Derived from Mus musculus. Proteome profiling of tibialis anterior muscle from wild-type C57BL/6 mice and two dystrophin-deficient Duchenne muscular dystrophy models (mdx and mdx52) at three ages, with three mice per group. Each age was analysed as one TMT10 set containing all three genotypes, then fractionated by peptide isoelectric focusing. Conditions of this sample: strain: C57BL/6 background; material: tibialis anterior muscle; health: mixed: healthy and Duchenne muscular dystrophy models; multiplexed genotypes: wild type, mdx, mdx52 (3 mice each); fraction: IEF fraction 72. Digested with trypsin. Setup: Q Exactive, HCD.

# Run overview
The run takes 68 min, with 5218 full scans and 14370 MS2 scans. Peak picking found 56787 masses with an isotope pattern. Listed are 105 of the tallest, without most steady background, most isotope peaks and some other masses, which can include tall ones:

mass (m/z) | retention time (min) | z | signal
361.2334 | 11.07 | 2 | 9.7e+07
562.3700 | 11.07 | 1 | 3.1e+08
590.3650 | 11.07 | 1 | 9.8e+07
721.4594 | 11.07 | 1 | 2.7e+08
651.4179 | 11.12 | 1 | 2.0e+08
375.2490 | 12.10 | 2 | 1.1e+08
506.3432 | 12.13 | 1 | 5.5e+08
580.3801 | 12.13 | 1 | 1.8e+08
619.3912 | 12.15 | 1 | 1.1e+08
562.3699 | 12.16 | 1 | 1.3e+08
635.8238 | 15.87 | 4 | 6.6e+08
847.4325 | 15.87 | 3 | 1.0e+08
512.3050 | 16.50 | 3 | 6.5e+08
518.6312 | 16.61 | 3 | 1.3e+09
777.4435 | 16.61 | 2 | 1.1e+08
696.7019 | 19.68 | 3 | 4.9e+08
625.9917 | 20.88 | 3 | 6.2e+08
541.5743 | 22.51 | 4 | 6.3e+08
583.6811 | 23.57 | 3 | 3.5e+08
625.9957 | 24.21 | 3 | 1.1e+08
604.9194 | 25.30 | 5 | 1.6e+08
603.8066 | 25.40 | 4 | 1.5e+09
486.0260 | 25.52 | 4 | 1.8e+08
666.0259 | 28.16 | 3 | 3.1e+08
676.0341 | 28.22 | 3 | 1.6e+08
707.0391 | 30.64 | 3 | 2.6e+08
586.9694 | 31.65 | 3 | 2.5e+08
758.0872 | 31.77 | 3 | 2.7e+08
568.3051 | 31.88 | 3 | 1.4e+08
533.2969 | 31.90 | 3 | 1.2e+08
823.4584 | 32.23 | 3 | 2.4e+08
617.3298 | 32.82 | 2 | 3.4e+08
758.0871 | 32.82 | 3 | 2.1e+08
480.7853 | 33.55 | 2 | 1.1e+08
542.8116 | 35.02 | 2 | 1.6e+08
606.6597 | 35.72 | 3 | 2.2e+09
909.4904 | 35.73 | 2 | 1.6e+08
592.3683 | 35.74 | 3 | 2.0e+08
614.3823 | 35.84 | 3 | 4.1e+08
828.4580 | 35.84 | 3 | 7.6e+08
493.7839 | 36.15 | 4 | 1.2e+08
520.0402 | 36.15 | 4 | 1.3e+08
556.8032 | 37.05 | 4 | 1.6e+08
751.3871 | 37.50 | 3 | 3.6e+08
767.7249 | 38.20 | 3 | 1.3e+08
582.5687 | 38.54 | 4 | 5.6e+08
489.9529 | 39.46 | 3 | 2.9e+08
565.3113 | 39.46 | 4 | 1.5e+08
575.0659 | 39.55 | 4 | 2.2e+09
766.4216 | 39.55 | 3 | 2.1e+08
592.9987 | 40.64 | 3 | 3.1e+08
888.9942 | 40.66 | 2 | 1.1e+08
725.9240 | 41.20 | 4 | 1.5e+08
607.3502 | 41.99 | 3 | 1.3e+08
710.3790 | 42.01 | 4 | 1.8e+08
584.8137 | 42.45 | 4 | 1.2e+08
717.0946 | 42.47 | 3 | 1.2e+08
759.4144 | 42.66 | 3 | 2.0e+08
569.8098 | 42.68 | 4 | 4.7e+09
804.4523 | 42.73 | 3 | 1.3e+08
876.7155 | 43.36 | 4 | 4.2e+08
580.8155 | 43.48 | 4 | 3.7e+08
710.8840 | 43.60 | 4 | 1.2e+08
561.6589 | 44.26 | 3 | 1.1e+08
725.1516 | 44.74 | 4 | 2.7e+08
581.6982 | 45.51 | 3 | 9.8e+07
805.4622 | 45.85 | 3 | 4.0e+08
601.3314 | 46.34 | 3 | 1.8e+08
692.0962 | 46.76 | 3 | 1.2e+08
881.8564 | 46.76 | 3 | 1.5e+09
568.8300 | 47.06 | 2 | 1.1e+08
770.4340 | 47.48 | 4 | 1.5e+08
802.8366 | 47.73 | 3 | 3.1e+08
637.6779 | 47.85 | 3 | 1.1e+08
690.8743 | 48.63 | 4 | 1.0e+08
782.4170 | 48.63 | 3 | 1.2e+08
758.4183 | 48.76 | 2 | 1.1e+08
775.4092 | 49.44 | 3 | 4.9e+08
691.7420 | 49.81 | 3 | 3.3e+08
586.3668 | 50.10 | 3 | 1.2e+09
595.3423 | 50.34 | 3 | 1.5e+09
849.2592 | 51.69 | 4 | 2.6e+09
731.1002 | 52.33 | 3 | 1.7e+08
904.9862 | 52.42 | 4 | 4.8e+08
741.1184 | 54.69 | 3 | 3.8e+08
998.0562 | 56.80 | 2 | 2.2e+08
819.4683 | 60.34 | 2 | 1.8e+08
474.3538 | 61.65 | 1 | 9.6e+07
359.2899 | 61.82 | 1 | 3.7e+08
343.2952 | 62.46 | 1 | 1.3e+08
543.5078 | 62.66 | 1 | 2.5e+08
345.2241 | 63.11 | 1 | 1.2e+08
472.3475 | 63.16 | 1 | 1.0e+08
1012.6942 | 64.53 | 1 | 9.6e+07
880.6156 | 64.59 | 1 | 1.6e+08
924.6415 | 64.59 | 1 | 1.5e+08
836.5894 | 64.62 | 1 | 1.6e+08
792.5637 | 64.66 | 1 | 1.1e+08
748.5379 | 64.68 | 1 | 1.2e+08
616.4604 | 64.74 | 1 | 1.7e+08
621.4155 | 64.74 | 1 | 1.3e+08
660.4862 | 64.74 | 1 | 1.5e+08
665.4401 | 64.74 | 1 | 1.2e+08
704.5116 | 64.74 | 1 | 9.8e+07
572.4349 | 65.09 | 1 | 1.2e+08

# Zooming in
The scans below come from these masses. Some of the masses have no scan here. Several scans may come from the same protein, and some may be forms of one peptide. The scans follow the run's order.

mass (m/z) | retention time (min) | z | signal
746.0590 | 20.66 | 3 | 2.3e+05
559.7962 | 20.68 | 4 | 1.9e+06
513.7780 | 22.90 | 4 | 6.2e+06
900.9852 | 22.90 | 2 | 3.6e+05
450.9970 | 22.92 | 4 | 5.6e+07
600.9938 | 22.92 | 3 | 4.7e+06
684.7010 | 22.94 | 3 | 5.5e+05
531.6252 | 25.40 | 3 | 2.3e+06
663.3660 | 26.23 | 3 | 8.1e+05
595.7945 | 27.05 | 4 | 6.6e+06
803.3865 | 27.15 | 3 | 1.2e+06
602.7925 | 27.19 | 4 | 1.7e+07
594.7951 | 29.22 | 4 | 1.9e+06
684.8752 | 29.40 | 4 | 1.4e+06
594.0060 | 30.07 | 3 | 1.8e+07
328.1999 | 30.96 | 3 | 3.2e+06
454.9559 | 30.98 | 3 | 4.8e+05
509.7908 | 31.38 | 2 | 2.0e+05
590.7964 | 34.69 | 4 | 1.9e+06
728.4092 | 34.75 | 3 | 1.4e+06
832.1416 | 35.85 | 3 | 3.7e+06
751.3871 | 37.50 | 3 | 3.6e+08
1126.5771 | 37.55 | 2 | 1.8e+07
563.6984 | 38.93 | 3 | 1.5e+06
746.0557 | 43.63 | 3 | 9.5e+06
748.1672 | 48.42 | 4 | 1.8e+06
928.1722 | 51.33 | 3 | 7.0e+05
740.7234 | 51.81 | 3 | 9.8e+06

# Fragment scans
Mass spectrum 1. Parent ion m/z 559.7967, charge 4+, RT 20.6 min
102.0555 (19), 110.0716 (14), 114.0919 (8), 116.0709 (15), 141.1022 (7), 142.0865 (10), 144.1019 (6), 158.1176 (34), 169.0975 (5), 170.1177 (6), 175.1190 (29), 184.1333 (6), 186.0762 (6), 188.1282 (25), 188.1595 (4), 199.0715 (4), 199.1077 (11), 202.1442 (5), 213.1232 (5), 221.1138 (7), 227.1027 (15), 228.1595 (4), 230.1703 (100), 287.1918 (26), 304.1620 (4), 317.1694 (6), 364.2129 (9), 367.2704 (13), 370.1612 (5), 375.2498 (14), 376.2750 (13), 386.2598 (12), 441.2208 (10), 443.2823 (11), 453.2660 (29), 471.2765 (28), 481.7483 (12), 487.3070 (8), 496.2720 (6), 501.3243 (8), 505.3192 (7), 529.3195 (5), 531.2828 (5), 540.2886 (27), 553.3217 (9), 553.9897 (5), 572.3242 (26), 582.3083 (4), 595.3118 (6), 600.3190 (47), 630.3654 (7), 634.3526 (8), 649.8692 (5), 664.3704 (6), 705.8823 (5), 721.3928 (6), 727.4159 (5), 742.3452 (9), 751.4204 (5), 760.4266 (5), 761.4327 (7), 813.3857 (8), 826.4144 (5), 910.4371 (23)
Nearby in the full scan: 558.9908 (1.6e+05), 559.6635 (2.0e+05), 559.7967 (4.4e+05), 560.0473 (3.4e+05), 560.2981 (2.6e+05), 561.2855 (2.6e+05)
Suggested sequence: [+229.1629]-GPSEPEE[+14.0157]K[+229.1629]PASDVHER - fairly confident, 90%
Source protein: Obscurin (Obscn, A2AAJ9)
Fragment assignments:
intact tag: 230.1703
b4: 600.3190
y1: 175.1190
b3-18: 453.2660
b3: 471.2765
y4: 540.2886
b1: 287.1918
a4: 572.3242
y8: 910.4371
E immonium: 102.0555
H immonium: 110.0716
a3: 443.2823
y3: 441.2208
y6: 742.3452
y9^2: 634.3526
y7: 813.3857
y3^2: 221.1138
internal EE[+14.0157]K[+229.1629]: 630.3654
internal PEE[+14.0157]: 370.1612
b6: 826.4144
y10^2: 705.8823
internal PEE[+14.0157]K[+229.1629]: 727.4159
y2: 304.1620
b4-18: 582.3083

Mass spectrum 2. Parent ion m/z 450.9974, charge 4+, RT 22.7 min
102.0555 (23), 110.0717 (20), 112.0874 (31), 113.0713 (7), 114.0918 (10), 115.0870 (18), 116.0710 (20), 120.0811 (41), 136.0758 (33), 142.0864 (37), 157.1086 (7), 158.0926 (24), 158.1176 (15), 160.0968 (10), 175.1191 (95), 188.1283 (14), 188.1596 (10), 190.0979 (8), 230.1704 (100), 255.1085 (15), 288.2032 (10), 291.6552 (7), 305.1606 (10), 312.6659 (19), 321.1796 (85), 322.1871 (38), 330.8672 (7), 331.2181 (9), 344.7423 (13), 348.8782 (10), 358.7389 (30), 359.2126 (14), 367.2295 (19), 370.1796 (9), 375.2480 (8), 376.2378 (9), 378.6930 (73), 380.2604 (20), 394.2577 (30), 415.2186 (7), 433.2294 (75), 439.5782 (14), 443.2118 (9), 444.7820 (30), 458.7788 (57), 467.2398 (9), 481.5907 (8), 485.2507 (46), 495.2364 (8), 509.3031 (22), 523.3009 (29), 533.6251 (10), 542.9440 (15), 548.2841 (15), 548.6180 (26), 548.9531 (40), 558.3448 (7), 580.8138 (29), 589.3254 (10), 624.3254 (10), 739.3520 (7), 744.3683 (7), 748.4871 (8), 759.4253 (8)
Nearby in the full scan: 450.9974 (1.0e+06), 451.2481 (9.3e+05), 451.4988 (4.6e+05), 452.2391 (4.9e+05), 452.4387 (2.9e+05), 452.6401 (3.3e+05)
Suggested sequence: [+229.1629]-EK[+229.1629]AEEDRYFR - confident, 99%
Source protein: ATPase inhibitor, mitochondrial (Atp5if1, O35143)
Fragment assignments:
intact tag: 230.1704
y1: 175.1191
y4^2: 321.1796
y5^2: 378.6930
b4^2: 458.7788
y3: 485.2507
F immonium: 120.0811
y2: 322.1871
Y immonium: 136.0758
R-17 immonium: 112.0874
b2^2: 358.7389
b3^2: 394.2577
b6^2: 580.8138
b5^2: 523.3009
y1-17: 158.0926
E immonium: 102.0555
y4-17^2: 312.6659
b1: 359.2126
b7^3: 439.5782
y4-17: 624.3254
y2-17: 305.1606
y6^2: 443.2118
y3-18: 467.2398
y5-17^2: 370.1796
a1: 331.2181
y9^3: 481.5907
internal K[+229.1629]AE: 558.3448
y5-17: 739.3520
y1-18: 157.1086

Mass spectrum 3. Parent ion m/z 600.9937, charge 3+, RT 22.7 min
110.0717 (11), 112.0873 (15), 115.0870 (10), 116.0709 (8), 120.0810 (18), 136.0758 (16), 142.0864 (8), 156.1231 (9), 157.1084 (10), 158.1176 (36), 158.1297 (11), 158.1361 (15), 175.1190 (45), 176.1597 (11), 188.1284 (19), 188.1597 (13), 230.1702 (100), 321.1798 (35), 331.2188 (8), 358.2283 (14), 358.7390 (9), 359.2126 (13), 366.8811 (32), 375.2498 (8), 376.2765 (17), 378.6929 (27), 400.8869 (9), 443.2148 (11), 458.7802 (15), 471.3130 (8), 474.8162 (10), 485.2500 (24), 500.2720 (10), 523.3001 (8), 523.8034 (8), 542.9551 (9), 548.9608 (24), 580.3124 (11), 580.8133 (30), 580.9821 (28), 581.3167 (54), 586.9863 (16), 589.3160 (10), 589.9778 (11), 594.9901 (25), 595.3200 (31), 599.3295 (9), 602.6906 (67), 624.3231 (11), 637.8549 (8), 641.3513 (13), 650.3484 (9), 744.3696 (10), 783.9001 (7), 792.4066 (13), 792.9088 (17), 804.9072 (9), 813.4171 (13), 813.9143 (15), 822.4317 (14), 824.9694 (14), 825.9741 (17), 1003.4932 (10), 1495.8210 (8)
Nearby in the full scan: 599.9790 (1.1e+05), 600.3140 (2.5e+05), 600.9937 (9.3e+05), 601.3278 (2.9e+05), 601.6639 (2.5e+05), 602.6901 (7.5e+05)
Same neutral mass as scan 2, at another charge and at about the same time. Recurring here: scan 2's b4^2, b5^2, b6^2, y1, y3, y4^2, y5^2 and y6^2.
Suggested sequence: [+229.1629]-EK[+229.1629]AEEDRYFR - confident, 99%
Source protein: ATPase inhibitor, mitochondrial (Atp5if1, O35143)
Fragment assignments:
intact tag: 230.1702
y1: 175.1190
y4^2: 321.1798
p-17^3: 595.3200
b6^2: 580.8133
y5^2: 378.6929
p-18^3: 594.9901
y3: 485.2500
F immonium: 120.0810
Y immonium: 136.0758
R-17 immonium: 112.0873
b4^2: 458.7802
y4: 641.3513
b1: 359.2126
y6^2: 443.2148
y4-17: 624.3231
y1-18: 157.1084
b2^2: 358.7390
b7-17^2: 650.3484
b5^2 13C: 523.8034
b5^2: 523.3001
a1: 331.2188

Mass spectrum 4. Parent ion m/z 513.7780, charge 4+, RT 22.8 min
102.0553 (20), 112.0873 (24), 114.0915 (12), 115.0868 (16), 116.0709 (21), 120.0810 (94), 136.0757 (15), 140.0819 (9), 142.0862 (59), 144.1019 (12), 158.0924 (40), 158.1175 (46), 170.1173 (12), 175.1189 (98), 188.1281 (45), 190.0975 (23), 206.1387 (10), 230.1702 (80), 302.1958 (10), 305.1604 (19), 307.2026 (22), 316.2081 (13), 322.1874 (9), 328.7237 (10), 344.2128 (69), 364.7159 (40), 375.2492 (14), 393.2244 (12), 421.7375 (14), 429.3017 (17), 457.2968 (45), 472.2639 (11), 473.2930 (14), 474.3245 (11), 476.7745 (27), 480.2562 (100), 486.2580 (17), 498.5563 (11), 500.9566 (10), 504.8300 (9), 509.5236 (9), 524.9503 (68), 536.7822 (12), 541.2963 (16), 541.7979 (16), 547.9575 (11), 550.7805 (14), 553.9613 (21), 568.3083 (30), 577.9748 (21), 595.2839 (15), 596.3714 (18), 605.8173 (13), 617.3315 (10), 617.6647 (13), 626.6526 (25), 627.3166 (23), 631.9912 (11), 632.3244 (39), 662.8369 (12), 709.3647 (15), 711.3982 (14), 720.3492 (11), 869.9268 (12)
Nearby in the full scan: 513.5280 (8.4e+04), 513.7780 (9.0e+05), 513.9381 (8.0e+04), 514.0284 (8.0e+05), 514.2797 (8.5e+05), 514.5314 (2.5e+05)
Suggested sequence: [+229.1629]-NIRDNEEK[+229.1629]DSAFR - confident, 99%
Source protein: Transportin-1 (Tnpo1, Q8BFY9) (or a close relative)
Fragment assignments:
y4: 480.2562
y1: 175.1189
F immonium: 120.0810
intact tag: 230.1702
b1: 344.2128
b9^3: 524.9503
b2: 457.2968
b4^2: 364.7159
y1-17: 158.0924
y6^2: 476.7745
R-17 immonium: 112.0873
b3^2: 307.2026
b10^3: 553.9613
E immonium: 102.0553
y2-17: 305.1604
b3-17: 596.3714
a2: 429.3017
b6^2: 486.2580
y7^2 13C: 541.7979
y7^2: 541.2963
y5: 595.2839
b7^2: 550.7805
b5^2: 421.7375
b4-17: 711.3982
internal K[+229.1629]D: 473.2930
y8^2: 605.8173
y9^2: 662.8369
y3: 393.2244
y10^2: 720.3492
y2: 322.1874
p-17^4: 509.5236

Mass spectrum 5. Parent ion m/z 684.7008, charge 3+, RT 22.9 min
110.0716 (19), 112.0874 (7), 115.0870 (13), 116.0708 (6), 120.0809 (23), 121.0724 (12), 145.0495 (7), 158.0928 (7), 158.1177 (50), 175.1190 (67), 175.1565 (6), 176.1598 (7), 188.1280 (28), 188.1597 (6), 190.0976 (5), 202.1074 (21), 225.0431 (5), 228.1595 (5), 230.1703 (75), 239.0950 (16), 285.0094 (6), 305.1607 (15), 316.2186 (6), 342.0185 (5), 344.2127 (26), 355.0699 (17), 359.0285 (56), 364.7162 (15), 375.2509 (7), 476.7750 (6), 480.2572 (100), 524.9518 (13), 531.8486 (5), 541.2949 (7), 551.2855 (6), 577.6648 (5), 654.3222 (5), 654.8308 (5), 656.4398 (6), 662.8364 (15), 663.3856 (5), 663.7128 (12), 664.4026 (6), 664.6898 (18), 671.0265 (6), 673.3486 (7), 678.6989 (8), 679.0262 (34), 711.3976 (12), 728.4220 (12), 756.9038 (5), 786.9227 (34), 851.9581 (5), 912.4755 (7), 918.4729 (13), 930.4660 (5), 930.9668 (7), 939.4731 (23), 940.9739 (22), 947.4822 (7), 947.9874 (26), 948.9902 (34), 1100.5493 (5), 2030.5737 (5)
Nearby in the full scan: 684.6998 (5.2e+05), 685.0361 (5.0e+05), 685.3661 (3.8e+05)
Same neutral mass as scan 4, at another charge and at about the same time. The peaks in common include that scan's b1, b4^2, y1, y4, y6^2, y7^2 and y9^2.
Suggested sequence: [+229.1629]-NIRDNEEK[+229.1629]DSAFR - confident, 99%
Source protein: Transportin-1 (Tnpo1, Q8BFY9) (or a close relative)
Fragment assignments:
y4: 480.2572
intact tag: 230.1703
y1: 175.1190
p-17^3: 679.0262
b9^2: 786.9227
b1: 344.2127
F immonium: 120.0809
y9^2: 662.8364
b4^2: 364.7162
y2-17: 305.1607
b4: 728.4220
b4-17: 711.3976
p-18^3: 678.6989
y1-17: 158.0928
b12-17^2: 930.9668
R-17 immonium: 112.0874
y7^2: 541.2949
a1: 316.2186
y6^2: 476.7750
b7: 1100.5493
y9-17^2: 654.3222

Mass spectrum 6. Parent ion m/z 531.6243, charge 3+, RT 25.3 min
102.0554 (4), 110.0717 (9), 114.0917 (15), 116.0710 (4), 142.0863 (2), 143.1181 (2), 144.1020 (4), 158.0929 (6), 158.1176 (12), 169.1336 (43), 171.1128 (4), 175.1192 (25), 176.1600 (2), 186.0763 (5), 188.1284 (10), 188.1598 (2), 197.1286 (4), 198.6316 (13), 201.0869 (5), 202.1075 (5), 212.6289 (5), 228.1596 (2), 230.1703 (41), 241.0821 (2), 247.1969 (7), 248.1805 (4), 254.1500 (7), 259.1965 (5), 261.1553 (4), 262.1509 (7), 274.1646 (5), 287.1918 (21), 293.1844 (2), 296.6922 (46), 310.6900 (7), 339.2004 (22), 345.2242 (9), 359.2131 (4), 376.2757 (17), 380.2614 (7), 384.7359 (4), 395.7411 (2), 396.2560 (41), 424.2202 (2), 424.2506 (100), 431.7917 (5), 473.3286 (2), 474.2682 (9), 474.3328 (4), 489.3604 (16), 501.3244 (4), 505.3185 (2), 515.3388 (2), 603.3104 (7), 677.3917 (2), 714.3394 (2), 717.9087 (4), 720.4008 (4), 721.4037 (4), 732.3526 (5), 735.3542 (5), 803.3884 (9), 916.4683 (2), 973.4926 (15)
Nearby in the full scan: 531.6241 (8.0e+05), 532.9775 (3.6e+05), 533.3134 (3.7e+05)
Suggested sequence: [+229.1629]-GHPVGLAEEEAVR - confident, 99%
Source protein: Tripartite motif-containing protein 14 (Trim14, Q8BVW3)
Fragment assignments:
b2: 424.2506
internal PV-28: 169.1336
intact tag: 230.1703
a2: 396.2560
y1: 175.1192
b5^2: 339.2004
b1: 287.1918
y9: 973.4926
H immonium: 110.0717
y3: 345.2242
y7: 803.3884
y4: 474.2682
y5: 603.3104
b4^2: 310.6900
internal PVG: 254.1500
y1-17: 158.0929
b2^2: 212.6289
internal AE: 201.0869
y6: 732.3526
a1: 259.1965
internal GL: 171.1128
E immonium: 102.0554
b3^2: 261.1553
internal PV: 197.1286
internal GL-28: 143.1181
y6-18: 714.3394
b6^2: 395.7411
b5: 677.3917
y8: 916.4683

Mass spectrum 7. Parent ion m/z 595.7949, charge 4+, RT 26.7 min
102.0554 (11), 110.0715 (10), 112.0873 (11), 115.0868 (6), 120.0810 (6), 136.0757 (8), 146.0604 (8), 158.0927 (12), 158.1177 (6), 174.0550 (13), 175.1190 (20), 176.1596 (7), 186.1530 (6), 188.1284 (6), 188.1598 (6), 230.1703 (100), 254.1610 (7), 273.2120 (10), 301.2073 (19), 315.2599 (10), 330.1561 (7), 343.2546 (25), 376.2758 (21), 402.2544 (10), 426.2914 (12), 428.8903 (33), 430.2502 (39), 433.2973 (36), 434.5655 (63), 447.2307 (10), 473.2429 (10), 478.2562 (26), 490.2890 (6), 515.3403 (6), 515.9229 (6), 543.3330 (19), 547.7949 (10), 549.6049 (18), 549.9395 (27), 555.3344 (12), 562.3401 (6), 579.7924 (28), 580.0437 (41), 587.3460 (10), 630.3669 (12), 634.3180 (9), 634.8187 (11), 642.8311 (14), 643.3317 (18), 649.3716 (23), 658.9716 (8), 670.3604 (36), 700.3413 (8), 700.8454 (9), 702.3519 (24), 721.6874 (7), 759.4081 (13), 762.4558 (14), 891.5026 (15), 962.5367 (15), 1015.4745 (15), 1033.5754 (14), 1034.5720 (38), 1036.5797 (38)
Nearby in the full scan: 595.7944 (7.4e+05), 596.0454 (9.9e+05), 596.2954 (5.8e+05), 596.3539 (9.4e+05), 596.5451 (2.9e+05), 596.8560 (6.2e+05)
Suggested sequence: [+229.1629]-LM[+15.9949]EDTEDW[+3.9949]RPRPGTGQSR - leaning, 80%
Source protein: PDZ and LIM domain protein 7 (Pdlim7, Q3TJD7), if the peptide is right
Fragment assignments:
intact tag: 230.1703
y11^3: 434.5655
p-64^4 13C: 580.0437
b4-64: 670.3604
p-64^4: 579.7924
y14^3 13C: 549.9395
y9^2: 478.2562
b1: 343.2546
y7: 702.3519
y1: 175.1190
y11-17^2 13C: 643.3317
y14^3: 549.6049
b7-64: 1015.4745
y11-17^2: 642.8311
b2-64: 426.2914
b3-64: 555.3344
y1-17: 158.0927
E immonium: 102.0554
R-17 immonium: 112.0873
a1: 315.2599
y4: 447.2307
y10-17^2: 547.7949
y12-17^2 13C: 700.8454
y12-17^2: 700.3413
b2: 490.2890
y13^3: 515.9229

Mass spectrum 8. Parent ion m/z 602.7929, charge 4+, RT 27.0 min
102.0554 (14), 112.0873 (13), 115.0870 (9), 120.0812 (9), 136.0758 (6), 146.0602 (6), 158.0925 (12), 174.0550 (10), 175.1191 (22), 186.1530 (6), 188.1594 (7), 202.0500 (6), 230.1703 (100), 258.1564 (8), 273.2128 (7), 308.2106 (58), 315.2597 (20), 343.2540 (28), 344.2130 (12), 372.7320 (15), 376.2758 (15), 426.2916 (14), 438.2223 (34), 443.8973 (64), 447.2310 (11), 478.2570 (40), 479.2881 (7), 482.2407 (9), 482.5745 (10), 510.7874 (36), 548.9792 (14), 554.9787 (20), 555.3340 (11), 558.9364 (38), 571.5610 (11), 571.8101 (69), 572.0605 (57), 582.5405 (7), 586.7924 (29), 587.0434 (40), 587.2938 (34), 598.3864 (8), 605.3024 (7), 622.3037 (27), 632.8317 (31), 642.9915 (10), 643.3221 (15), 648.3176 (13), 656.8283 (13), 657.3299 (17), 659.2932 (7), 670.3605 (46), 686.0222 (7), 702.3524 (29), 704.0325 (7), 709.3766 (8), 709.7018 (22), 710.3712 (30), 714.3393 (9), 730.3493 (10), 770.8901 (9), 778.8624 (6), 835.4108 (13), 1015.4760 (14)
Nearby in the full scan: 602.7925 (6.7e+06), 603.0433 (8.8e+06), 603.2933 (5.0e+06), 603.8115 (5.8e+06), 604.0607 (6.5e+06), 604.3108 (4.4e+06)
Suggested sequence: [+229.1629]-LM[+15.9949]EDTEDW[+31.9898]RPRPGTGQSR - fairly confident, 85%
Source protein: PDZ and LIM domain protein 7 (Pdlim7, Q3TJD7)
Fragment assignments:
intact tag: 230.1703
y11^3: 443.8973
b4-64: 670.3605
p-64^4 13C: 587.0434
y9^2: 478.2570
y14^3: 558.9364
y6-18: 587.2938
y7: 702.3524
p-64^4: 586.7924
b1: 343.2540
y1: 175.1191
a1: 315.2597
y11-17^2 13C: 657.3299
b7-64: 1015.4760
b2-64: 426.2916
E immonium: 102.0554
y11-17^2: 656.8283
R-17 immonium: 112.0873
b5: 835.4108
y1-17: 158.0925
y4: 447.2310
b3-64: 555.3340
y12^3 13C: 482.5745
y12^3: 482.2407
y12-17^2: 714.3393
y6: 605.3024
y13-17^2: 778.8624

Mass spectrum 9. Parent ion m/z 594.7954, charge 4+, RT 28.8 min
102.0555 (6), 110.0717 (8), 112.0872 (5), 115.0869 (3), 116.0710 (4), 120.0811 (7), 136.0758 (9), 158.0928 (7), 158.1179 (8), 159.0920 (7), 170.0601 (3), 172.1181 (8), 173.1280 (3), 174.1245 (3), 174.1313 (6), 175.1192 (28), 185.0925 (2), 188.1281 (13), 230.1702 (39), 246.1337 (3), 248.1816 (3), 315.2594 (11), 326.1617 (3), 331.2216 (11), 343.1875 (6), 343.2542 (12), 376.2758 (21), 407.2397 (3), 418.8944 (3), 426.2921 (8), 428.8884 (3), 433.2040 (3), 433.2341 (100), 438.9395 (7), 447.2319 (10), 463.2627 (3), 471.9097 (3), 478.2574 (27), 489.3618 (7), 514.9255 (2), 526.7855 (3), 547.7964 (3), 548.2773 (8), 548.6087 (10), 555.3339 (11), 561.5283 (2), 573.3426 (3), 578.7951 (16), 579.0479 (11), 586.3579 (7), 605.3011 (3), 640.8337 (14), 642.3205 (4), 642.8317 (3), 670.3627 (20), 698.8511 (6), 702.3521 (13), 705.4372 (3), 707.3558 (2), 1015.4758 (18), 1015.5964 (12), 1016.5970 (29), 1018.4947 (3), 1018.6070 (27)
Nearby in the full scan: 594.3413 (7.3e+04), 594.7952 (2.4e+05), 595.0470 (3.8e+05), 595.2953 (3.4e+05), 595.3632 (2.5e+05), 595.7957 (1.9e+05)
Against scan 8, this peptide measures about 31.99 Da lighter. Recurring here: scan 8's b1, y1, y4, y6, y7 and y9^2. Shifted by that mass, divided by the ion's charge: scan 8's y11^3 to 433.2341.
Suggested sequence: [+229.1629]-LM[+15.9949]EDTEDWRPRPGTGQSR - fairly confident, 90%
Source protein: PDZ and LIM domain protein 7 (Pdlim7, Q3TJD7)
Fragment assignments:
y11^3: 433.2341
intact tag: 230.1702
y1: 175.1192
y9^2: 478.2574
b4-64: 670.3627
b7-64: 1015.4758
p-64^4: 578.7951
y11-17^2: 640.8337
y7: 702.3521
b1: 343.2542
b3-64: 555.3339
a1: 315.2594
p-64^4 13C: 579.0479
y4: 447.2319
b2-64: 426.2921
y5: 548.2773
W immonium: 159.0920
y1-17: 158.0928
E immonium: 102.0555
R-17 immonium: 112.0872
y6: 605.3011
y10-17^2: 547.7964

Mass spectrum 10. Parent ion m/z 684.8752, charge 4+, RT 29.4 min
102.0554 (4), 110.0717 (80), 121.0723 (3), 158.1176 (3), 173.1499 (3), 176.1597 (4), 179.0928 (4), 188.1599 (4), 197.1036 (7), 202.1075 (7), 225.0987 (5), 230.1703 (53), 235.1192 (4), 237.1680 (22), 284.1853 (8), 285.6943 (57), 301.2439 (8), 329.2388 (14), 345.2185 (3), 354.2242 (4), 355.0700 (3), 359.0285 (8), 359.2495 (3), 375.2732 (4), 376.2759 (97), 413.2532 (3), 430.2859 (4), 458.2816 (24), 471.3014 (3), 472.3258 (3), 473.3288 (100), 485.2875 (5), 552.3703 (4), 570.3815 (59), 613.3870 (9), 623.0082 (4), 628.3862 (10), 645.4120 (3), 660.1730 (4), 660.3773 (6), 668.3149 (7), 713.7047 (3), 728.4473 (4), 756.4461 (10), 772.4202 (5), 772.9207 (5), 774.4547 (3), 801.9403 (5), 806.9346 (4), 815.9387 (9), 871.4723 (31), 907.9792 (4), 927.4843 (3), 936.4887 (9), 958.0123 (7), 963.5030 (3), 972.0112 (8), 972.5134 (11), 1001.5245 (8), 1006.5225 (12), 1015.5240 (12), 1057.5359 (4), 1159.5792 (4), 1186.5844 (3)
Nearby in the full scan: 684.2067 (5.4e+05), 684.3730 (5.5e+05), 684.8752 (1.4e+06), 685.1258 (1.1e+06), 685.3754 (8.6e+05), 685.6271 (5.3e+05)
Suggested sequence: [+229.1629]-VELGQN[+0.9840]GEEK[+229.1629]SPSGASHPPK[+229.1629] - confident, 99%
Source protein: CapZ-interacting protein (Rcsd1, Q3UZA1)
Fragment assignments:
y2: 473.3288
y1: 376.2759
H immonium: 110.0717
y3: 570.3815
y3^2: 285.6943
intact tag: 230.1703
b6: 871.4723
b2: 458.2816
y2^2: 237.1680
b1: 329.2388
b16-18^2: 1006.5225
b16^2: 1015.5240
b15^2 13C: 972.5134
b4: 628.3862
b5: 756.4461
b11^2: 815.9387
b14^2: 936.4887
a1: 301.2439
b15^2: 972.0112
internal SH-28: 197.1036
internal SH: 225.0987
b10^2 13C: 772.9207
b10^2: 772.4202
y3-18: 552.3703
a5: 728.4473
b13^2: 907.9792
y4^2: 354.2242
E immonium: 102.0554
b11-18^2: 806.9346
b8: 1057.5359
internal HP: 235.1192
a2: 430.2859
y1-17: 359.2495
b14-18^2: 927.4843
b9: 1186.5844
b15-17^2: 963.5030

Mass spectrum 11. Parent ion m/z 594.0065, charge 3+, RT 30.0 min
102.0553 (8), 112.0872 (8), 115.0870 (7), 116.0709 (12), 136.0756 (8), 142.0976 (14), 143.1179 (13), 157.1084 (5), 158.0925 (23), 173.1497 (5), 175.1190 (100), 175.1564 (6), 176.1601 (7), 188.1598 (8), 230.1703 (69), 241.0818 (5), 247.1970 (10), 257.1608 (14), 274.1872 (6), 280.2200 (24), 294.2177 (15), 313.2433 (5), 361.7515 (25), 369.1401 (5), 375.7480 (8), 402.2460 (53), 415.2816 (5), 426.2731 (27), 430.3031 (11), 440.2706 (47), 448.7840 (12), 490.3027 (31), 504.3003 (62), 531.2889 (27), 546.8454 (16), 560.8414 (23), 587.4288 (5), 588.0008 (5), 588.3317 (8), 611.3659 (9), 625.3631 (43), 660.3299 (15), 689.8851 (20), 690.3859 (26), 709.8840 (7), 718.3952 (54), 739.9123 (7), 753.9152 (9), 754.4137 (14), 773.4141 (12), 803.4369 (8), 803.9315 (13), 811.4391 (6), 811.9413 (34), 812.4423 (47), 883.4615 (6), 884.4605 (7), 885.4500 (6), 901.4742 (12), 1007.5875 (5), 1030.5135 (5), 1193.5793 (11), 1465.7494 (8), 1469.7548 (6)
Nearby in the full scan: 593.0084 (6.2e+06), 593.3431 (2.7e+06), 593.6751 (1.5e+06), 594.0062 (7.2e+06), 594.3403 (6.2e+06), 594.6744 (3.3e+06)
Suggested sequence: [+229.1629]-K[+229.1629]YEQIEEGAVR - confident, 99%
Source protein: Obscurin-like protein 1 (Obsl1, D3YYU8)
Fragment assignments:
y1: 175.1190
intact tag: 230.1703
b4^2: 504.3003
b8^2: 718.3952
y4: 402.2460
b3^2: 440.2706
b6^2: 625.3631
y5: 531.2889
b7^2 13C: 690.3859
b5^2: 560.8414
y1-17: 158.0925
b7^2: 689.8851
y6: 660.3299
b1^2: 294.2177
y2-17: 257.1608
b9^2 13C: 754.4137
y8: 901.4742
y7: 773.4141
y10: 1193.5793
b9^2: 753.9152
Y immonium: 136.0756
E immonium: 102.0553
b2^2: 375.7480
R-17 immonium: 112.0872
p-17^3: 588.3317
b8-17^2: 709.8840
y8-18: 883.4615
y2: 274.1872
b1: 587.4288
y9: 1030.5135
y1-18: 157.1084
b4: 1007.5875
p-18^3: 588.0008

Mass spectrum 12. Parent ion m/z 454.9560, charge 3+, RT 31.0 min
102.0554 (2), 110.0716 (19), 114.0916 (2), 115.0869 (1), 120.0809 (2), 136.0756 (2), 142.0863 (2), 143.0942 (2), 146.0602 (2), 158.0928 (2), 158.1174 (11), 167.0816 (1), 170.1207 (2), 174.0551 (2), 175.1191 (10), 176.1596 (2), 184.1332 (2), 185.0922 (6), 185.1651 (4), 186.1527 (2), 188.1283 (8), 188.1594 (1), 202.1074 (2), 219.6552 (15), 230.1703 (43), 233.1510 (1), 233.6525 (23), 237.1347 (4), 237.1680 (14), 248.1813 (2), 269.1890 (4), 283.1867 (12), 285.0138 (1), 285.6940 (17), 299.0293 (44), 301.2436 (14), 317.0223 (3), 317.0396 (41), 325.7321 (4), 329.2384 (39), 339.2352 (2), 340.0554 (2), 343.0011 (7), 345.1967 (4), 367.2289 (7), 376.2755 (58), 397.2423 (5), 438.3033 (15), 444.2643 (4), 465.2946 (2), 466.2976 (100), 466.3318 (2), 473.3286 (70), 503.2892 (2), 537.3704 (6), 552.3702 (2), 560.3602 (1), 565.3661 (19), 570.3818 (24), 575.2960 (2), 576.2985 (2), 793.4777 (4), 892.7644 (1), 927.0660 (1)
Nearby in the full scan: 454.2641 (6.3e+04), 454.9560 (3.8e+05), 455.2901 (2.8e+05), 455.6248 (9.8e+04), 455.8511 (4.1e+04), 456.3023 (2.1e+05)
Suggested sequence: [+229.1629]-VHVIDPPK[+229.1629] - confident, 98%
Source protein: Myosin-binding protein C, slow-type (Mybpc1, Q6P6L5)
Fragment assignments:
b2: 466.2976
y2: 473.3286
y1: 376.2755
intact tag: 230.1703
b1: 329.2384
y3: 570.3818
b2^2: 233.6525
H immonium: 110.0716
b3: 565.3661
y3^2: 285.6940
a2: 438.3033
a1: 301.2436
y2^2: 237.1680
b3^2: 283.1867
a3: 537.3704
b5^2: 397.2423
b5: 793.4777
internal HV: 237.1347
y3-18: 552.3702

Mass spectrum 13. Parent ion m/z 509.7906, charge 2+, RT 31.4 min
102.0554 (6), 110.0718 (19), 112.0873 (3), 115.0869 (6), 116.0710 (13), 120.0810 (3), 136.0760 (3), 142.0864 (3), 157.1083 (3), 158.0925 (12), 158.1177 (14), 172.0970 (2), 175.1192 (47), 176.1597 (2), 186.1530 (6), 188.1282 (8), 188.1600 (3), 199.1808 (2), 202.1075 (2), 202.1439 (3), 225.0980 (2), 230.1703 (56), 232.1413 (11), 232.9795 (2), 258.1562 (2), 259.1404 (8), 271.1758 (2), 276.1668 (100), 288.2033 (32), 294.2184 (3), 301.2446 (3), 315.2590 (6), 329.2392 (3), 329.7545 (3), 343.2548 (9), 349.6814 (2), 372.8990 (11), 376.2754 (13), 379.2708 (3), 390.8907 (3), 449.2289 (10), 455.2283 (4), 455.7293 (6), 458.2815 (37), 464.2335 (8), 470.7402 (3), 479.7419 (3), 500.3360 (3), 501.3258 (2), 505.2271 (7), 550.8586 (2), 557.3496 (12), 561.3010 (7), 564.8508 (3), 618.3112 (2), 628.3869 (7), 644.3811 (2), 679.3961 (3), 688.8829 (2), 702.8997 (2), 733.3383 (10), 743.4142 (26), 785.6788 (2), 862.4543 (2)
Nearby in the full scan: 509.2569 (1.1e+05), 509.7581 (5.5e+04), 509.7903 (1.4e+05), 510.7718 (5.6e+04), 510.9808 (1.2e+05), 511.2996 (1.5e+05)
Suggested sequence: [+229.1629]-LDVADTR - confident, 99%
Source protein: Obscurin (Obscn, A2AAJ9)
Fragment assignments:
y2: 276.1668
intact tag: 230.1703
y1: 175.1192
b2: 458.2815
b5: 743.4142
b3: 557.3496
y1-17: 158.0925
b1: 343.2548
y2-17: 259.1404
b4: 628.3869
y5: 561.3010
a1: 315.2590
R-17 immonium: 112.0873
y1-18: 157.1083
y2-18: 258.1562

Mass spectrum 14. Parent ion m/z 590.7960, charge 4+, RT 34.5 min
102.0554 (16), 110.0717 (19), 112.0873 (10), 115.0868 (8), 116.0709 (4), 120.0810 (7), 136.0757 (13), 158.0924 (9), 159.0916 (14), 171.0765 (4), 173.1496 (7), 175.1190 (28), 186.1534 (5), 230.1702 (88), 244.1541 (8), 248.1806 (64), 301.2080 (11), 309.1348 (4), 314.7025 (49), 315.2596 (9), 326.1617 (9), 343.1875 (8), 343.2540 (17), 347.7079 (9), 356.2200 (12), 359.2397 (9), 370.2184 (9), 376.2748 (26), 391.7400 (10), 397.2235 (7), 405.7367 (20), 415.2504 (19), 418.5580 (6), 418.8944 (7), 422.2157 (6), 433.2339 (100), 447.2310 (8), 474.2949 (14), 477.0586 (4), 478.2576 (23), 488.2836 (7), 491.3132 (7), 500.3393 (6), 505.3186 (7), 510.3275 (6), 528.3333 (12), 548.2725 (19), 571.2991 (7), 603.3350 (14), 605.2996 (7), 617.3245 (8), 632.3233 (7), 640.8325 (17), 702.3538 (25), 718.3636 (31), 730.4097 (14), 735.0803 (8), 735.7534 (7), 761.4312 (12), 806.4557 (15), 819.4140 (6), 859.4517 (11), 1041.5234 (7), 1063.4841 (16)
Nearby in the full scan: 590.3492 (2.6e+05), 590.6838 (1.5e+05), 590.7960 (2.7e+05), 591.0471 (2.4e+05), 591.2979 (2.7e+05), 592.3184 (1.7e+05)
Against scan 9, the neutral mass is about 16.00 Da lighter. Recurring here: that scan's b1, y1, y4, y6, y7, y9^2 and y11^3.
Suggested sequence: [+229.1629]-LMEDTEDWRPRPGTGQSR - confident, 99%
Source protein: PDZ and LIM domain protein 7 (Pdlim7, Q3TJD7)
Fragment assignments:
y11^3: 433.2339
intact tag: 230.1702
b4: 718.3636
y1: 175.1190
y7: 702.3538
y9^2: 478.2576
b1: 343.2540
y11-17^2: 640.8325
b7: 1063.4841
E immonium: 102.0554
b3: 603.3350
b2: 474.2949
W immonium: 159.0916
R-17 immonium: 112.0873
y1-17: 158.0924
a1: 315.2596
y4: 447.2310
y6: 605.2996
b5: 819.4140

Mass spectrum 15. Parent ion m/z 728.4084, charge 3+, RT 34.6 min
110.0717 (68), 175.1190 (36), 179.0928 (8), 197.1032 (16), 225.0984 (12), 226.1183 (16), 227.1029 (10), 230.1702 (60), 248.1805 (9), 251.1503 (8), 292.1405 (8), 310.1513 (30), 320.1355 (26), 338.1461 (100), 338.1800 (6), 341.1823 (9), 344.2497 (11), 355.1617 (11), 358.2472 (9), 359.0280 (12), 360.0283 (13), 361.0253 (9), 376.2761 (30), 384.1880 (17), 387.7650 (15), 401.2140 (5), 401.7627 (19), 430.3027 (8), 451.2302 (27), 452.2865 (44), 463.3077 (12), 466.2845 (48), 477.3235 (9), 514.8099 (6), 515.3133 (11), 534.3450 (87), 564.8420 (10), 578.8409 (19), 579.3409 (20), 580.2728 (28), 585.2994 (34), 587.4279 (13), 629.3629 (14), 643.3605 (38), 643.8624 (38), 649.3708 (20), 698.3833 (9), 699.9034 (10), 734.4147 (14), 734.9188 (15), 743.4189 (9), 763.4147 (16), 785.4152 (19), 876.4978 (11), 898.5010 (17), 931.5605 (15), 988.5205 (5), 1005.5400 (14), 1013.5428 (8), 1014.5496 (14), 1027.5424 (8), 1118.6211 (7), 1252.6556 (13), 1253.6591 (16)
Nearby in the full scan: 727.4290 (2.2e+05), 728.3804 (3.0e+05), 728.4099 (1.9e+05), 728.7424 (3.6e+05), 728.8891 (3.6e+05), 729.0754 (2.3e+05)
Suggested sequence: [+229.1629]-K[+229.1629]QSEPQEISLPSPER - confident, 99%
Source protein: Tenascin (Tnc, Q80YX1)
Fragment assignments:
intact tag: 230.1702
b4^2: 466.2845
b7^2 13C: 643.8624
b7^2: 643.3605
y1: 175.1190
y5: 585.2994
b6^2 13C: 579.3409
b3^2: 401.7627
b6^2: 578.8409
y7: 785.4152
y8: 898.5010
y3-17: 384.1880
y11 13C: 1253.6591
b9-18^2 13C: 734.9188
b4: 931.5605
b9-18^2: 734.4147
b1: 587.4279
y11: 1252.6556
internal EPQ: 355.1617
b8^2: 699.9034
y6-17^2: 341.1823
y6: 698.3833
b2^2: 358.2472
b9^2: 743.4189
y9: 1027.5424
b5^2: 514.8099
y3: 401.2140

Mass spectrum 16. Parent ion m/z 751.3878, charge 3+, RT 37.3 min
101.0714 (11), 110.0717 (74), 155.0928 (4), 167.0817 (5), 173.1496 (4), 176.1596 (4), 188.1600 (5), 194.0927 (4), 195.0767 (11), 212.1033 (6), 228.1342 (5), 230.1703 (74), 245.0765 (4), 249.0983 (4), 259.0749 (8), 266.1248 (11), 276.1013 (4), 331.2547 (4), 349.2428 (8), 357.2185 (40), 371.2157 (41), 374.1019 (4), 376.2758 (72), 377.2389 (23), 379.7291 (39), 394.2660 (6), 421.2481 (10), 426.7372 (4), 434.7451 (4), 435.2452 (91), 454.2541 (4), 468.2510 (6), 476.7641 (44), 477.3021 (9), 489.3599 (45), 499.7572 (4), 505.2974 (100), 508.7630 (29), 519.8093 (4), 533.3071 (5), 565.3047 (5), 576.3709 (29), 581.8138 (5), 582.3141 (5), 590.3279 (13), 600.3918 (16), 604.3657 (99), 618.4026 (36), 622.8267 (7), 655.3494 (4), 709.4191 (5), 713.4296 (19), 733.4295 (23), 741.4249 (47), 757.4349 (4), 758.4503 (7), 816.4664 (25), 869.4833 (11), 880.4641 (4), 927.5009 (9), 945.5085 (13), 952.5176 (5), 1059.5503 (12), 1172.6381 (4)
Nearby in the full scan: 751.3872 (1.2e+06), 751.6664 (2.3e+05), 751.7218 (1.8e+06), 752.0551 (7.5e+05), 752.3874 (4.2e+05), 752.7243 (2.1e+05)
Suggested sequence: [+229.1629]-FQVHQM[+15.9949]LNEM[+15.9949]DELK[+229.1629] - confident, 99%
Source protein: AMP deaminase 1 (Ampd1, Q3V1D3)
Fragment assignments:
b2: 505.2974
b3: 604.3657
b5^2: 435.2452
intact tag: 230.1703
H immonium: 110.0717
y1: 376.2758
b4: 741.4249
y2: 489.3599
b4^2: 371.2157
y3: 618.4026
b6^2: 508.7630
a3: 576.3709
y5-64: 816.4664
y4: 733.4295
b1: 377.2389
a4: 713.4296
y3-18: 600.3918
y6-64: 945.5085
y7-64: 1059.5503
internal HQ: 266.1248
Q immonium: 101.0714
b5: 869.4833
a2: 477.3021
a1: 349.2428
b6-64: 952.5176
b7^2: 565.3047
internal QV: 228.1342
internal QM[+15.9949]: 276.1013
b6-18^2: 499.7572
y5: 880.4641
internal DE: 245.0765
y8-64: 1172.6381

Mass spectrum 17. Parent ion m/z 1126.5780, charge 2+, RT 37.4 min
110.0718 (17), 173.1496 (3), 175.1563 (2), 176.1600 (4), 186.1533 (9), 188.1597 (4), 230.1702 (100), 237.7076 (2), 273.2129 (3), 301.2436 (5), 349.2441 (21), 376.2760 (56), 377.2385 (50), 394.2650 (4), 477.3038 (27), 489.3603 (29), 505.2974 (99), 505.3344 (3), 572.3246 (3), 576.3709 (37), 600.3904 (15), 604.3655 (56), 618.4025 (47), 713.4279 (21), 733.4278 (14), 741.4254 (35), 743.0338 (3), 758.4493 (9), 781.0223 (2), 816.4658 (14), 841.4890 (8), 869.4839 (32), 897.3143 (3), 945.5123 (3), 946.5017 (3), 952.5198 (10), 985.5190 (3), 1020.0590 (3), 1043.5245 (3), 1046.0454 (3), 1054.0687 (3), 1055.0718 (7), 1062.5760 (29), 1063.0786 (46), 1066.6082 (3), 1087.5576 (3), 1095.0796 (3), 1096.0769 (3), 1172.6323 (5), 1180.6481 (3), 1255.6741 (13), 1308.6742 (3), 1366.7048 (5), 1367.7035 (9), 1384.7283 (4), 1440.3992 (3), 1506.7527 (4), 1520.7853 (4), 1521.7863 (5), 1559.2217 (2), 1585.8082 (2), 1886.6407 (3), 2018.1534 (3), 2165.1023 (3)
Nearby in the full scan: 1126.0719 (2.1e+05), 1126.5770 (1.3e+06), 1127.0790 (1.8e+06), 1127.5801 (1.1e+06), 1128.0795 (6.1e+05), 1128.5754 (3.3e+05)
The same neutral mass as scan 16, at another charge and at about the same time. Recurring here: that scan's b2, b3, b4, b5, y1, y2, y3 and y4.
Suggested sequence: [+229.1629]-FQVHQM[+15.9949]LNEM[+15.9949]DELK[+229.1629] - confident, 99%
Source protein: AMP deaminase 1 (Ampd1, Q3V1D3)
Fragment assignments:
intact tag: 230.1702
b2: 505.2974
b3: 604.3655
y1: 376.2760
b1: 377.2385
y3: 618.4025
a3: 576.3709
b4: 741.4254
b5: 869.4839
y2: 489.3603
a2: 477.3038
a1: 349.2441
a4: 713.4279
H immonium: 110.0718
y3-18: 600.3904
y4: 733.4278
y5-64: 816.4658
b6-64: 952.5198
a5: 841.4890
y8-64: 1172.6323
y6-64: 945.5123

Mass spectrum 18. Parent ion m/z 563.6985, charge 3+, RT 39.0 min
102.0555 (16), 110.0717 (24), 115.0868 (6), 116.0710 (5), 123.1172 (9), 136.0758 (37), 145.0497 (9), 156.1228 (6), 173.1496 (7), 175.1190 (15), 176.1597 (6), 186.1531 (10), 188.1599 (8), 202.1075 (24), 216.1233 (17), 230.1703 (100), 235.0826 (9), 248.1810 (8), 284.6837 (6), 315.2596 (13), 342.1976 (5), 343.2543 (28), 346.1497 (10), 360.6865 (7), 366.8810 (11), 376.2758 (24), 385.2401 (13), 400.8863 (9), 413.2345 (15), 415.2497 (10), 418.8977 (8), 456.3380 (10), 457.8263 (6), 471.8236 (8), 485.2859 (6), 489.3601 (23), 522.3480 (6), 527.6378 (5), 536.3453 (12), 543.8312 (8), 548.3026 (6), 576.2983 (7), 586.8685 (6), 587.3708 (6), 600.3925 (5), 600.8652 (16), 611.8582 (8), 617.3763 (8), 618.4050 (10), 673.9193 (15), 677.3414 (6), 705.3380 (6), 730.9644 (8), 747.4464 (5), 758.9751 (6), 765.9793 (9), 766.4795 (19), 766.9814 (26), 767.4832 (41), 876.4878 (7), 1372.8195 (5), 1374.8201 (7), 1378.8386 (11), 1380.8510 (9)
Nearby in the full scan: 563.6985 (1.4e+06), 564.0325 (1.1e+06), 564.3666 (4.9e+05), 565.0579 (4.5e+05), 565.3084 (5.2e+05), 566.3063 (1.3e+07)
Suggested sequence: [+229.1629]-LLK[+229.1629]EEELK[+229.1629] - confident, 99%
Source protein: Dystrobrevin alpha (Dtna, Q9D2N4)
Fragment assignments:
intact tag: 230.1703
b1: 343.2543
y1: 376.2758
y2: 489.3601
E immonium: 102.0555
b6^2: 600.8652
y7^2: 673.9193
a1: 315.2596
b5^2: 536.3453
b2: 456.3380
y3: 618.4050
b4^2: 471.8236
y6^2: 617.3763
y5: 876.4878
y4: 747.4464
y3-18: 600.3925

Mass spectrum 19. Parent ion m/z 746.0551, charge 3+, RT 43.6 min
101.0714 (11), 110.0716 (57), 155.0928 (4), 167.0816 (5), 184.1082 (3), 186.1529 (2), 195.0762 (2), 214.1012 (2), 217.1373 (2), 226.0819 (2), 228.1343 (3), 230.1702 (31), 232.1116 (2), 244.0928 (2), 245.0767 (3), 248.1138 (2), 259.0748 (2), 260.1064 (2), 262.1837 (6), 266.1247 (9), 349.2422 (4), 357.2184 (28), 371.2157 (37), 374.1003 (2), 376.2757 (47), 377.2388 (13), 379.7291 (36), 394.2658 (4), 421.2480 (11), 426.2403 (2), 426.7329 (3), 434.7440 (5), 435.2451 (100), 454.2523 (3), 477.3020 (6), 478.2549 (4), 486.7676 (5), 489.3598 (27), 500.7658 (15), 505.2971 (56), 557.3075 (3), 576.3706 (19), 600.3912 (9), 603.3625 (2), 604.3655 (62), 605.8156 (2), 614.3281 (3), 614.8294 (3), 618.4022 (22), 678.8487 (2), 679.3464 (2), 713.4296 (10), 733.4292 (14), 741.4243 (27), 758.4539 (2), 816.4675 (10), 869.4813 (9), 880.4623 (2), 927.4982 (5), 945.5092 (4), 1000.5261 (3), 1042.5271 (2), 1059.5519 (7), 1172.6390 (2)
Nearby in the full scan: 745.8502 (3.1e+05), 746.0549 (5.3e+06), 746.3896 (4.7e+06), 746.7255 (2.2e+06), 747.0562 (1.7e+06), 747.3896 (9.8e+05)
Compared with scan 17, the neutral mass is about 16.00 Da lighter. The peaks in common include scan 17's b2, b3, b4, b5, y1, y2, y3 and y4.
Suggested sequence: [+229.1629]-FQVHQMLNEM[+15.9949]DELK[+229.1629] - confident, 99%
Source protein: AMP deaminase 1 (Ampd1, Q3V1D3)
Fragment assignments:
b5^2: 435.2451
b3: 604.3655
H immonium: 110.0716
b2: 505.2971
y1: 376.2757
b4^2: 371.2157
intact tag: 230.1702
y2: 489.3598
b4: 741.4243
y3: 618.4022
a3: 576.3706
b6^2: 500.7658
y4: 733.4292
b1: 377.2388
Q immonium: 101.0714
y5-64: 816.4675
a4: 713.4296
y3-18: 600.3912
internal HQ: 266.1247
b5: 869.4813
y7-64: 1059.5519
a2: 477.3020
y6-64: 945.5092
a1: 349.2422
b8^2 13C: 614.8294
b8^2: 614.3281
internal QV: 228.1343
b6: 1000.5261
b7^2: 557.3075
b5-17^2: 426.7329
internal DE: 245.0767
internal NE: 244.0928
internal QM: 260.1064
b8-17^2: 605.8156
b5-18^2: 426.2403
internal QM-28: 232.1116
y8-64: 1172.6390
internal NE-18: 226.0819
b9^2 13C: 679.3464
b9^2: 678.8487
y5: 880.4623

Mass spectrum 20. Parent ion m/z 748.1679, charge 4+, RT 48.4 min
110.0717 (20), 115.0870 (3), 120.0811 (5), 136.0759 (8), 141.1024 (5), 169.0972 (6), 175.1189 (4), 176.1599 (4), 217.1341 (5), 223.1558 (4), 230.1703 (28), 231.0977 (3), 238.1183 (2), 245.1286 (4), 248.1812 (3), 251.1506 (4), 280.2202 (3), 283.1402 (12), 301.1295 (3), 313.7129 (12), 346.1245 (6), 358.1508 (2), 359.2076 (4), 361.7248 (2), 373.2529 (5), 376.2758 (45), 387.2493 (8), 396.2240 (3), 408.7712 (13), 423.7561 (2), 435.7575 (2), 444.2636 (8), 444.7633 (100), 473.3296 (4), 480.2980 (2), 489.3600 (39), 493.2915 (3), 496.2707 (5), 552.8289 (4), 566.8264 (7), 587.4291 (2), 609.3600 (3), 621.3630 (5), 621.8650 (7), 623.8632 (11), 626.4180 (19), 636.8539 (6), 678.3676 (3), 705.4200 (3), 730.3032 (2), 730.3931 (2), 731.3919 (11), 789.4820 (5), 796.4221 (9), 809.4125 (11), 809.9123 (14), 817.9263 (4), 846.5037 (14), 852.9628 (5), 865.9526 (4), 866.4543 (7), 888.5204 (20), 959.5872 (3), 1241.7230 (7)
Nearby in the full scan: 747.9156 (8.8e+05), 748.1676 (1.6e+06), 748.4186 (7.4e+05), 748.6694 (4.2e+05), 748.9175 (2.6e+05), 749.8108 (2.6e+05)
Suggested sequence: [+229.1629]-K[+229.1629]GEDPFRTEDLPANLGYHLK[+229.1629] isolated at M+2 - fairly confident, 85%; else [+229.1629]-K[+229.1629]GEDPFRTEDLPAN[+0.9840]LGYHLK[+229.1629] isolated at M+1 - doubtful, 5%
A deamidated peptide is hard to tell from a heavier isotope of the unmodified one.
Source protein: AMP deaminase 1 (Ampd1, Q3V1D3)
Fragment assignments for the first candidate:
b4^2: 444.7633
y1: 376.2758
y2: 489.3600
intact tag: 230.1703
H immonium: 110.0717
b4: 888.5204
y3: 626.4180
y5: 846.5037
y3^2: 313.7129
internal PAN: 283.1402
b3^2: 387.2493
Y immonium: 136.0759
y9^2 13C: 621.8650
b6^2: 566.8264
y9: 1241.7230
internal TED: 346.1245
internal PA: 169.0972
F immonium: 120.0811
y9^2: 621.3630
y4: 789.4820
internal PA-28: 141.1024
internal PF-28: 217.1341
internal HL-28: 223.1558
internal HL: 251.1506
internal PF: 245.1286
b5^2: 493.2915
y6: 959.5872
internal TE: 231.0977
internal YH: 301.1295
internal LPAN: 396.2240
b4-18^2: 435.7575
internal GYH: 358.1508
y6^2: 480.2980
b1: 587.4291
y5^2: 423.7561

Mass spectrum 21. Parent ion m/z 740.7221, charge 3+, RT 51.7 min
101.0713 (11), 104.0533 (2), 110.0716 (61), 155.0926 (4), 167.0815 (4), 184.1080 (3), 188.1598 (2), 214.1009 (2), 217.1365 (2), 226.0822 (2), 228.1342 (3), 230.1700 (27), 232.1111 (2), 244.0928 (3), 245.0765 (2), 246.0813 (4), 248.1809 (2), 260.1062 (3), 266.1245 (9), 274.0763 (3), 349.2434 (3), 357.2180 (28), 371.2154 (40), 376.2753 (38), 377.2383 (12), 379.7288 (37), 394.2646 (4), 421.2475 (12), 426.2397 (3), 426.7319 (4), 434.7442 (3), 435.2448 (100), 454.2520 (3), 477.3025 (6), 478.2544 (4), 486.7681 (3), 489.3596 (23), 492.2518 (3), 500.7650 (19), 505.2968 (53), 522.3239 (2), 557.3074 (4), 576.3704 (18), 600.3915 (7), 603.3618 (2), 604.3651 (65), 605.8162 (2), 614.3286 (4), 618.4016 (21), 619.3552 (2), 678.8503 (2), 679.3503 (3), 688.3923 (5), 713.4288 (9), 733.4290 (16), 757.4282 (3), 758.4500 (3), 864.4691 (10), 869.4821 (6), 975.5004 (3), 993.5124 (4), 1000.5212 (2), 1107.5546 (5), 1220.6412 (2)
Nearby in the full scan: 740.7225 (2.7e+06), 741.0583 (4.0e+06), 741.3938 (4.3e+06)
Compared with scan 19, this peptide measures about 16.00 Da lighter. Recurring here: that scan's b6^2, b7^2, b8^2, b9^2, y1, y2, y3 and y4. Moved by the same mass: that scan's y5 to 864.4691.
Suggested sequence: [+229.1629]-FQVHQMLNEMDELK[+229.1629] - confident, 99%
Source protein: AMP deaminase 1 (Ampd1, Q3V1D3)
Fragment assignments:
b5^2: 435.2448
b3: 604.3651
H immonium: 110.0716
b2: 505.2968
b4^2: 371.2154
y1: 376.2753
intact tag: 230.1700
y2: 489.3596
y3: 618.4016
b6^2: 500.7650
a3: 576.3704
y4: 733.4290
b1: 377.2383
Q immonium: 101.0713
y5: 864.4691
internal HQ: 266.1245
y3-18: 600.3915
b5: 869.4821
a2: 477.3025
y7: 1107.5546
y6: 993.5124
b7^2: 557.3074
b5-17^2: 426.7319
b8^2: 614.3286
y6-18: 975.5004
b6-17^2: 492.2518
b5-18^2: 426.2397
a1: 349.2434
internal QV: 228.1342
internal QM: 260.1062
internal NE: 244.0928
b9^2 13C: 679.3503
b9^2: 678.8503
y8: 1220.6412
b8-17^2: 605.8162
internal DE: 245.0765
internal NE-18: 226.0822
b6: 1000.5212
internal QM-28: 232.1111
M immonium: 104.0533

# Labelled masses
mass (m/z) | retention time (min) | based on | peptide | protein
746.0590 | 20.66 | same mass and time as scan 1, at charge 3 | [+229.1629]-GPSEPEE[+14.0157]K[+229.1629]PASDVHER | Obscn
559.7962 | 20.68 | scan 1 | [+229.1629]-GPSEPEE[+14.0157]K[+229.1629]PASDVHER | Obscn
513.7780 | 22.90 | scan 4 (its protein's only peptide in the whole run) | [+229.1629]-NIRDNEEK[+229.1629]DSAFR | Tnpo1 (or a close relative) (rests on one peptide)
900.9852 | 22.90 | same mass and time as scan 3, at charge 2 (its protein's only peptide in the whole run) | [+229.1629]-EK[+229.1629]AEEDRYFR | Atp5if1 (rests on one peptide)
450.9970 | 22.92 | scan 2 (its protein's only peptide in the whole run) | [+229.1629]-EK[+229.1629]AEEDRYFR | Atp5if1 (rests on one peptide)
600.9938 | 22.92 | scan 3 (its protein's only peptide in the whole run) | [+229.1629]-EK[+229.1629]AEEDRYFR | Atp5if1 (rests on one peptide)
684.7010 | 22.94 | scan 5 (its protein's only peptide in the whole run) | [+229.1629]-NIRDNEEK[+229.1629]DSAFR | Tnpo1 (or a close relative) (rests on one peptide)
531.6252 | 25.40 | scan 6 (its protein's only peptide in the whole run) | [+229.1629]-GHPVGLAEEEAVR | Trim14 (rests on one peptide)
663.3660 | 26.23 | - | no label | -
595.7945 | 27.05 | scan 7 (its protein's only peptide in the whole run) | [+229.1629]-LM[+15.9949]EDTEDW[+3.9949]RPRPGTGQSR (uncertain) | Pdlim7, if the peptide is right (rests on one peptide)
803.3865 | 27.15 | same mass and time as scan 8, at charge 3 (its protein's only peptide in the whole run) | [+229.1629]-LM[+15.9949]EDTEDW[+31.9898]RPRPGTGQSR | Pdlim7 (rests on one peptide)
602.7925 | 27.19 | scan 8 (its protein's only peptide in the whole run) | [+229.1629]-LM[+15.9949]EDTEDW[+31.9898]RPRPGTGQSR | Pdlim7 (rests on one peptide)
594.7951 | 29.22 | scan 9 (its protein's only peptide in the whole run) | [+229.1629]-LM[+15.9949]EDTEDWRPRPGTGQSR | Pdlim7 (rests on one peptide)
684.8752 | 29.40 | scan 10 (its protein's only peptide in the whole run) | [+229.1629]-VELGQN[+0.9840]GEEK[+229.1629]SPSGASHPPK[+229.1629] | Rcsd1 (rests on one peptide)
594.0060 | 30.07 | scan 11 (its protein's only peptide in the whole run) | [+229.1629]-K[+229.1629]YEQIEEGAVR | Obsl1 (rests on one peptide)
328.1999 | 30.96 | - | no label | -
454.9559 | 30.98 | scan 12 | [+229.1629]-VHVIDPPK[+229.1629] | Mybpc1
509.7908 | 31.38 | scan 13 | [+229.1629]-LDVADTR | Obscn
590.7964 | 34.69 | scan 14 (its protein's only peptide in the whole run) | [+229.1629]-LMEDTEDWRPRPGTGQSR | Pdlim7 (rests on one peptide)
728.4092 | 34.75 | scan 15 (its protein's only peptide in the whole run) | [+229.1629]-K[+229.1629]QSEPQEISLPSPER | Tnc (rests on one peptide)
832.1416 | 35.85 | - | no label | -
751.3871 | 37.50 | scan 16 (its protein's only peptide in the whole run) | [+229.1629]-FQVHQM[+15.9949]LNEM[+15.9949]DELK[+229.1629] | Ampd1 (rests on one peptide)
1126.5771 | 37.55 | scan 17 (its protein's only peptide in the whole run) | [+229.1629]-FQVHQM[+15.9949]LNEM[+15.9949]DELK[+229.1629] | Ampd1 (rests on one peptide)
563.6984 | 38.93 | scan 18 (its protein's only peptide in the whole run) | [+229.1629]-LLK[+229.1629]EEELK[+229.1629] | Dtna (rests on one peptide)
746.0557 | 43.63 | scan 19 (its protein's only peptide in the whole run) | [+229.1629]-FQVHQMLNEM[+15.9949]DELK[+229.1629] | Ampd1 (rests on one peptide)
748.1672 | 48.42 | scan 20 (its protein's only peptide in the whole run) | [+229.1629]-K[+229.1629]GEDPFRTEDLPANLGYHLK[+229.1629] isolated at M+2 | Ampd1 (rests on one peptide)
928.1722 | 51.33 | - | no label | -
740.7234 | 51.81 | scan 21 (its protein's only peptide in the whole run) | [+229.1629]-FQVHQMLNEMDELK[+229.1629] | Ampd1 (rests on one peptide)

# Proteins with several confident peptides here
- Scans 1 and 13: 2 peptides of Obscurin (Obscn, A2AAJ9). These scans cover residues 2050-2056 and 6301-6316 of its 8886 residues.
- Scans 16, 17, 19, 20 and 21: 2 peptides of AMP deaminase 1 (Ampd1, Q3V1D3). These scans cover residues 188-207 and 269-282 of its 745 residues.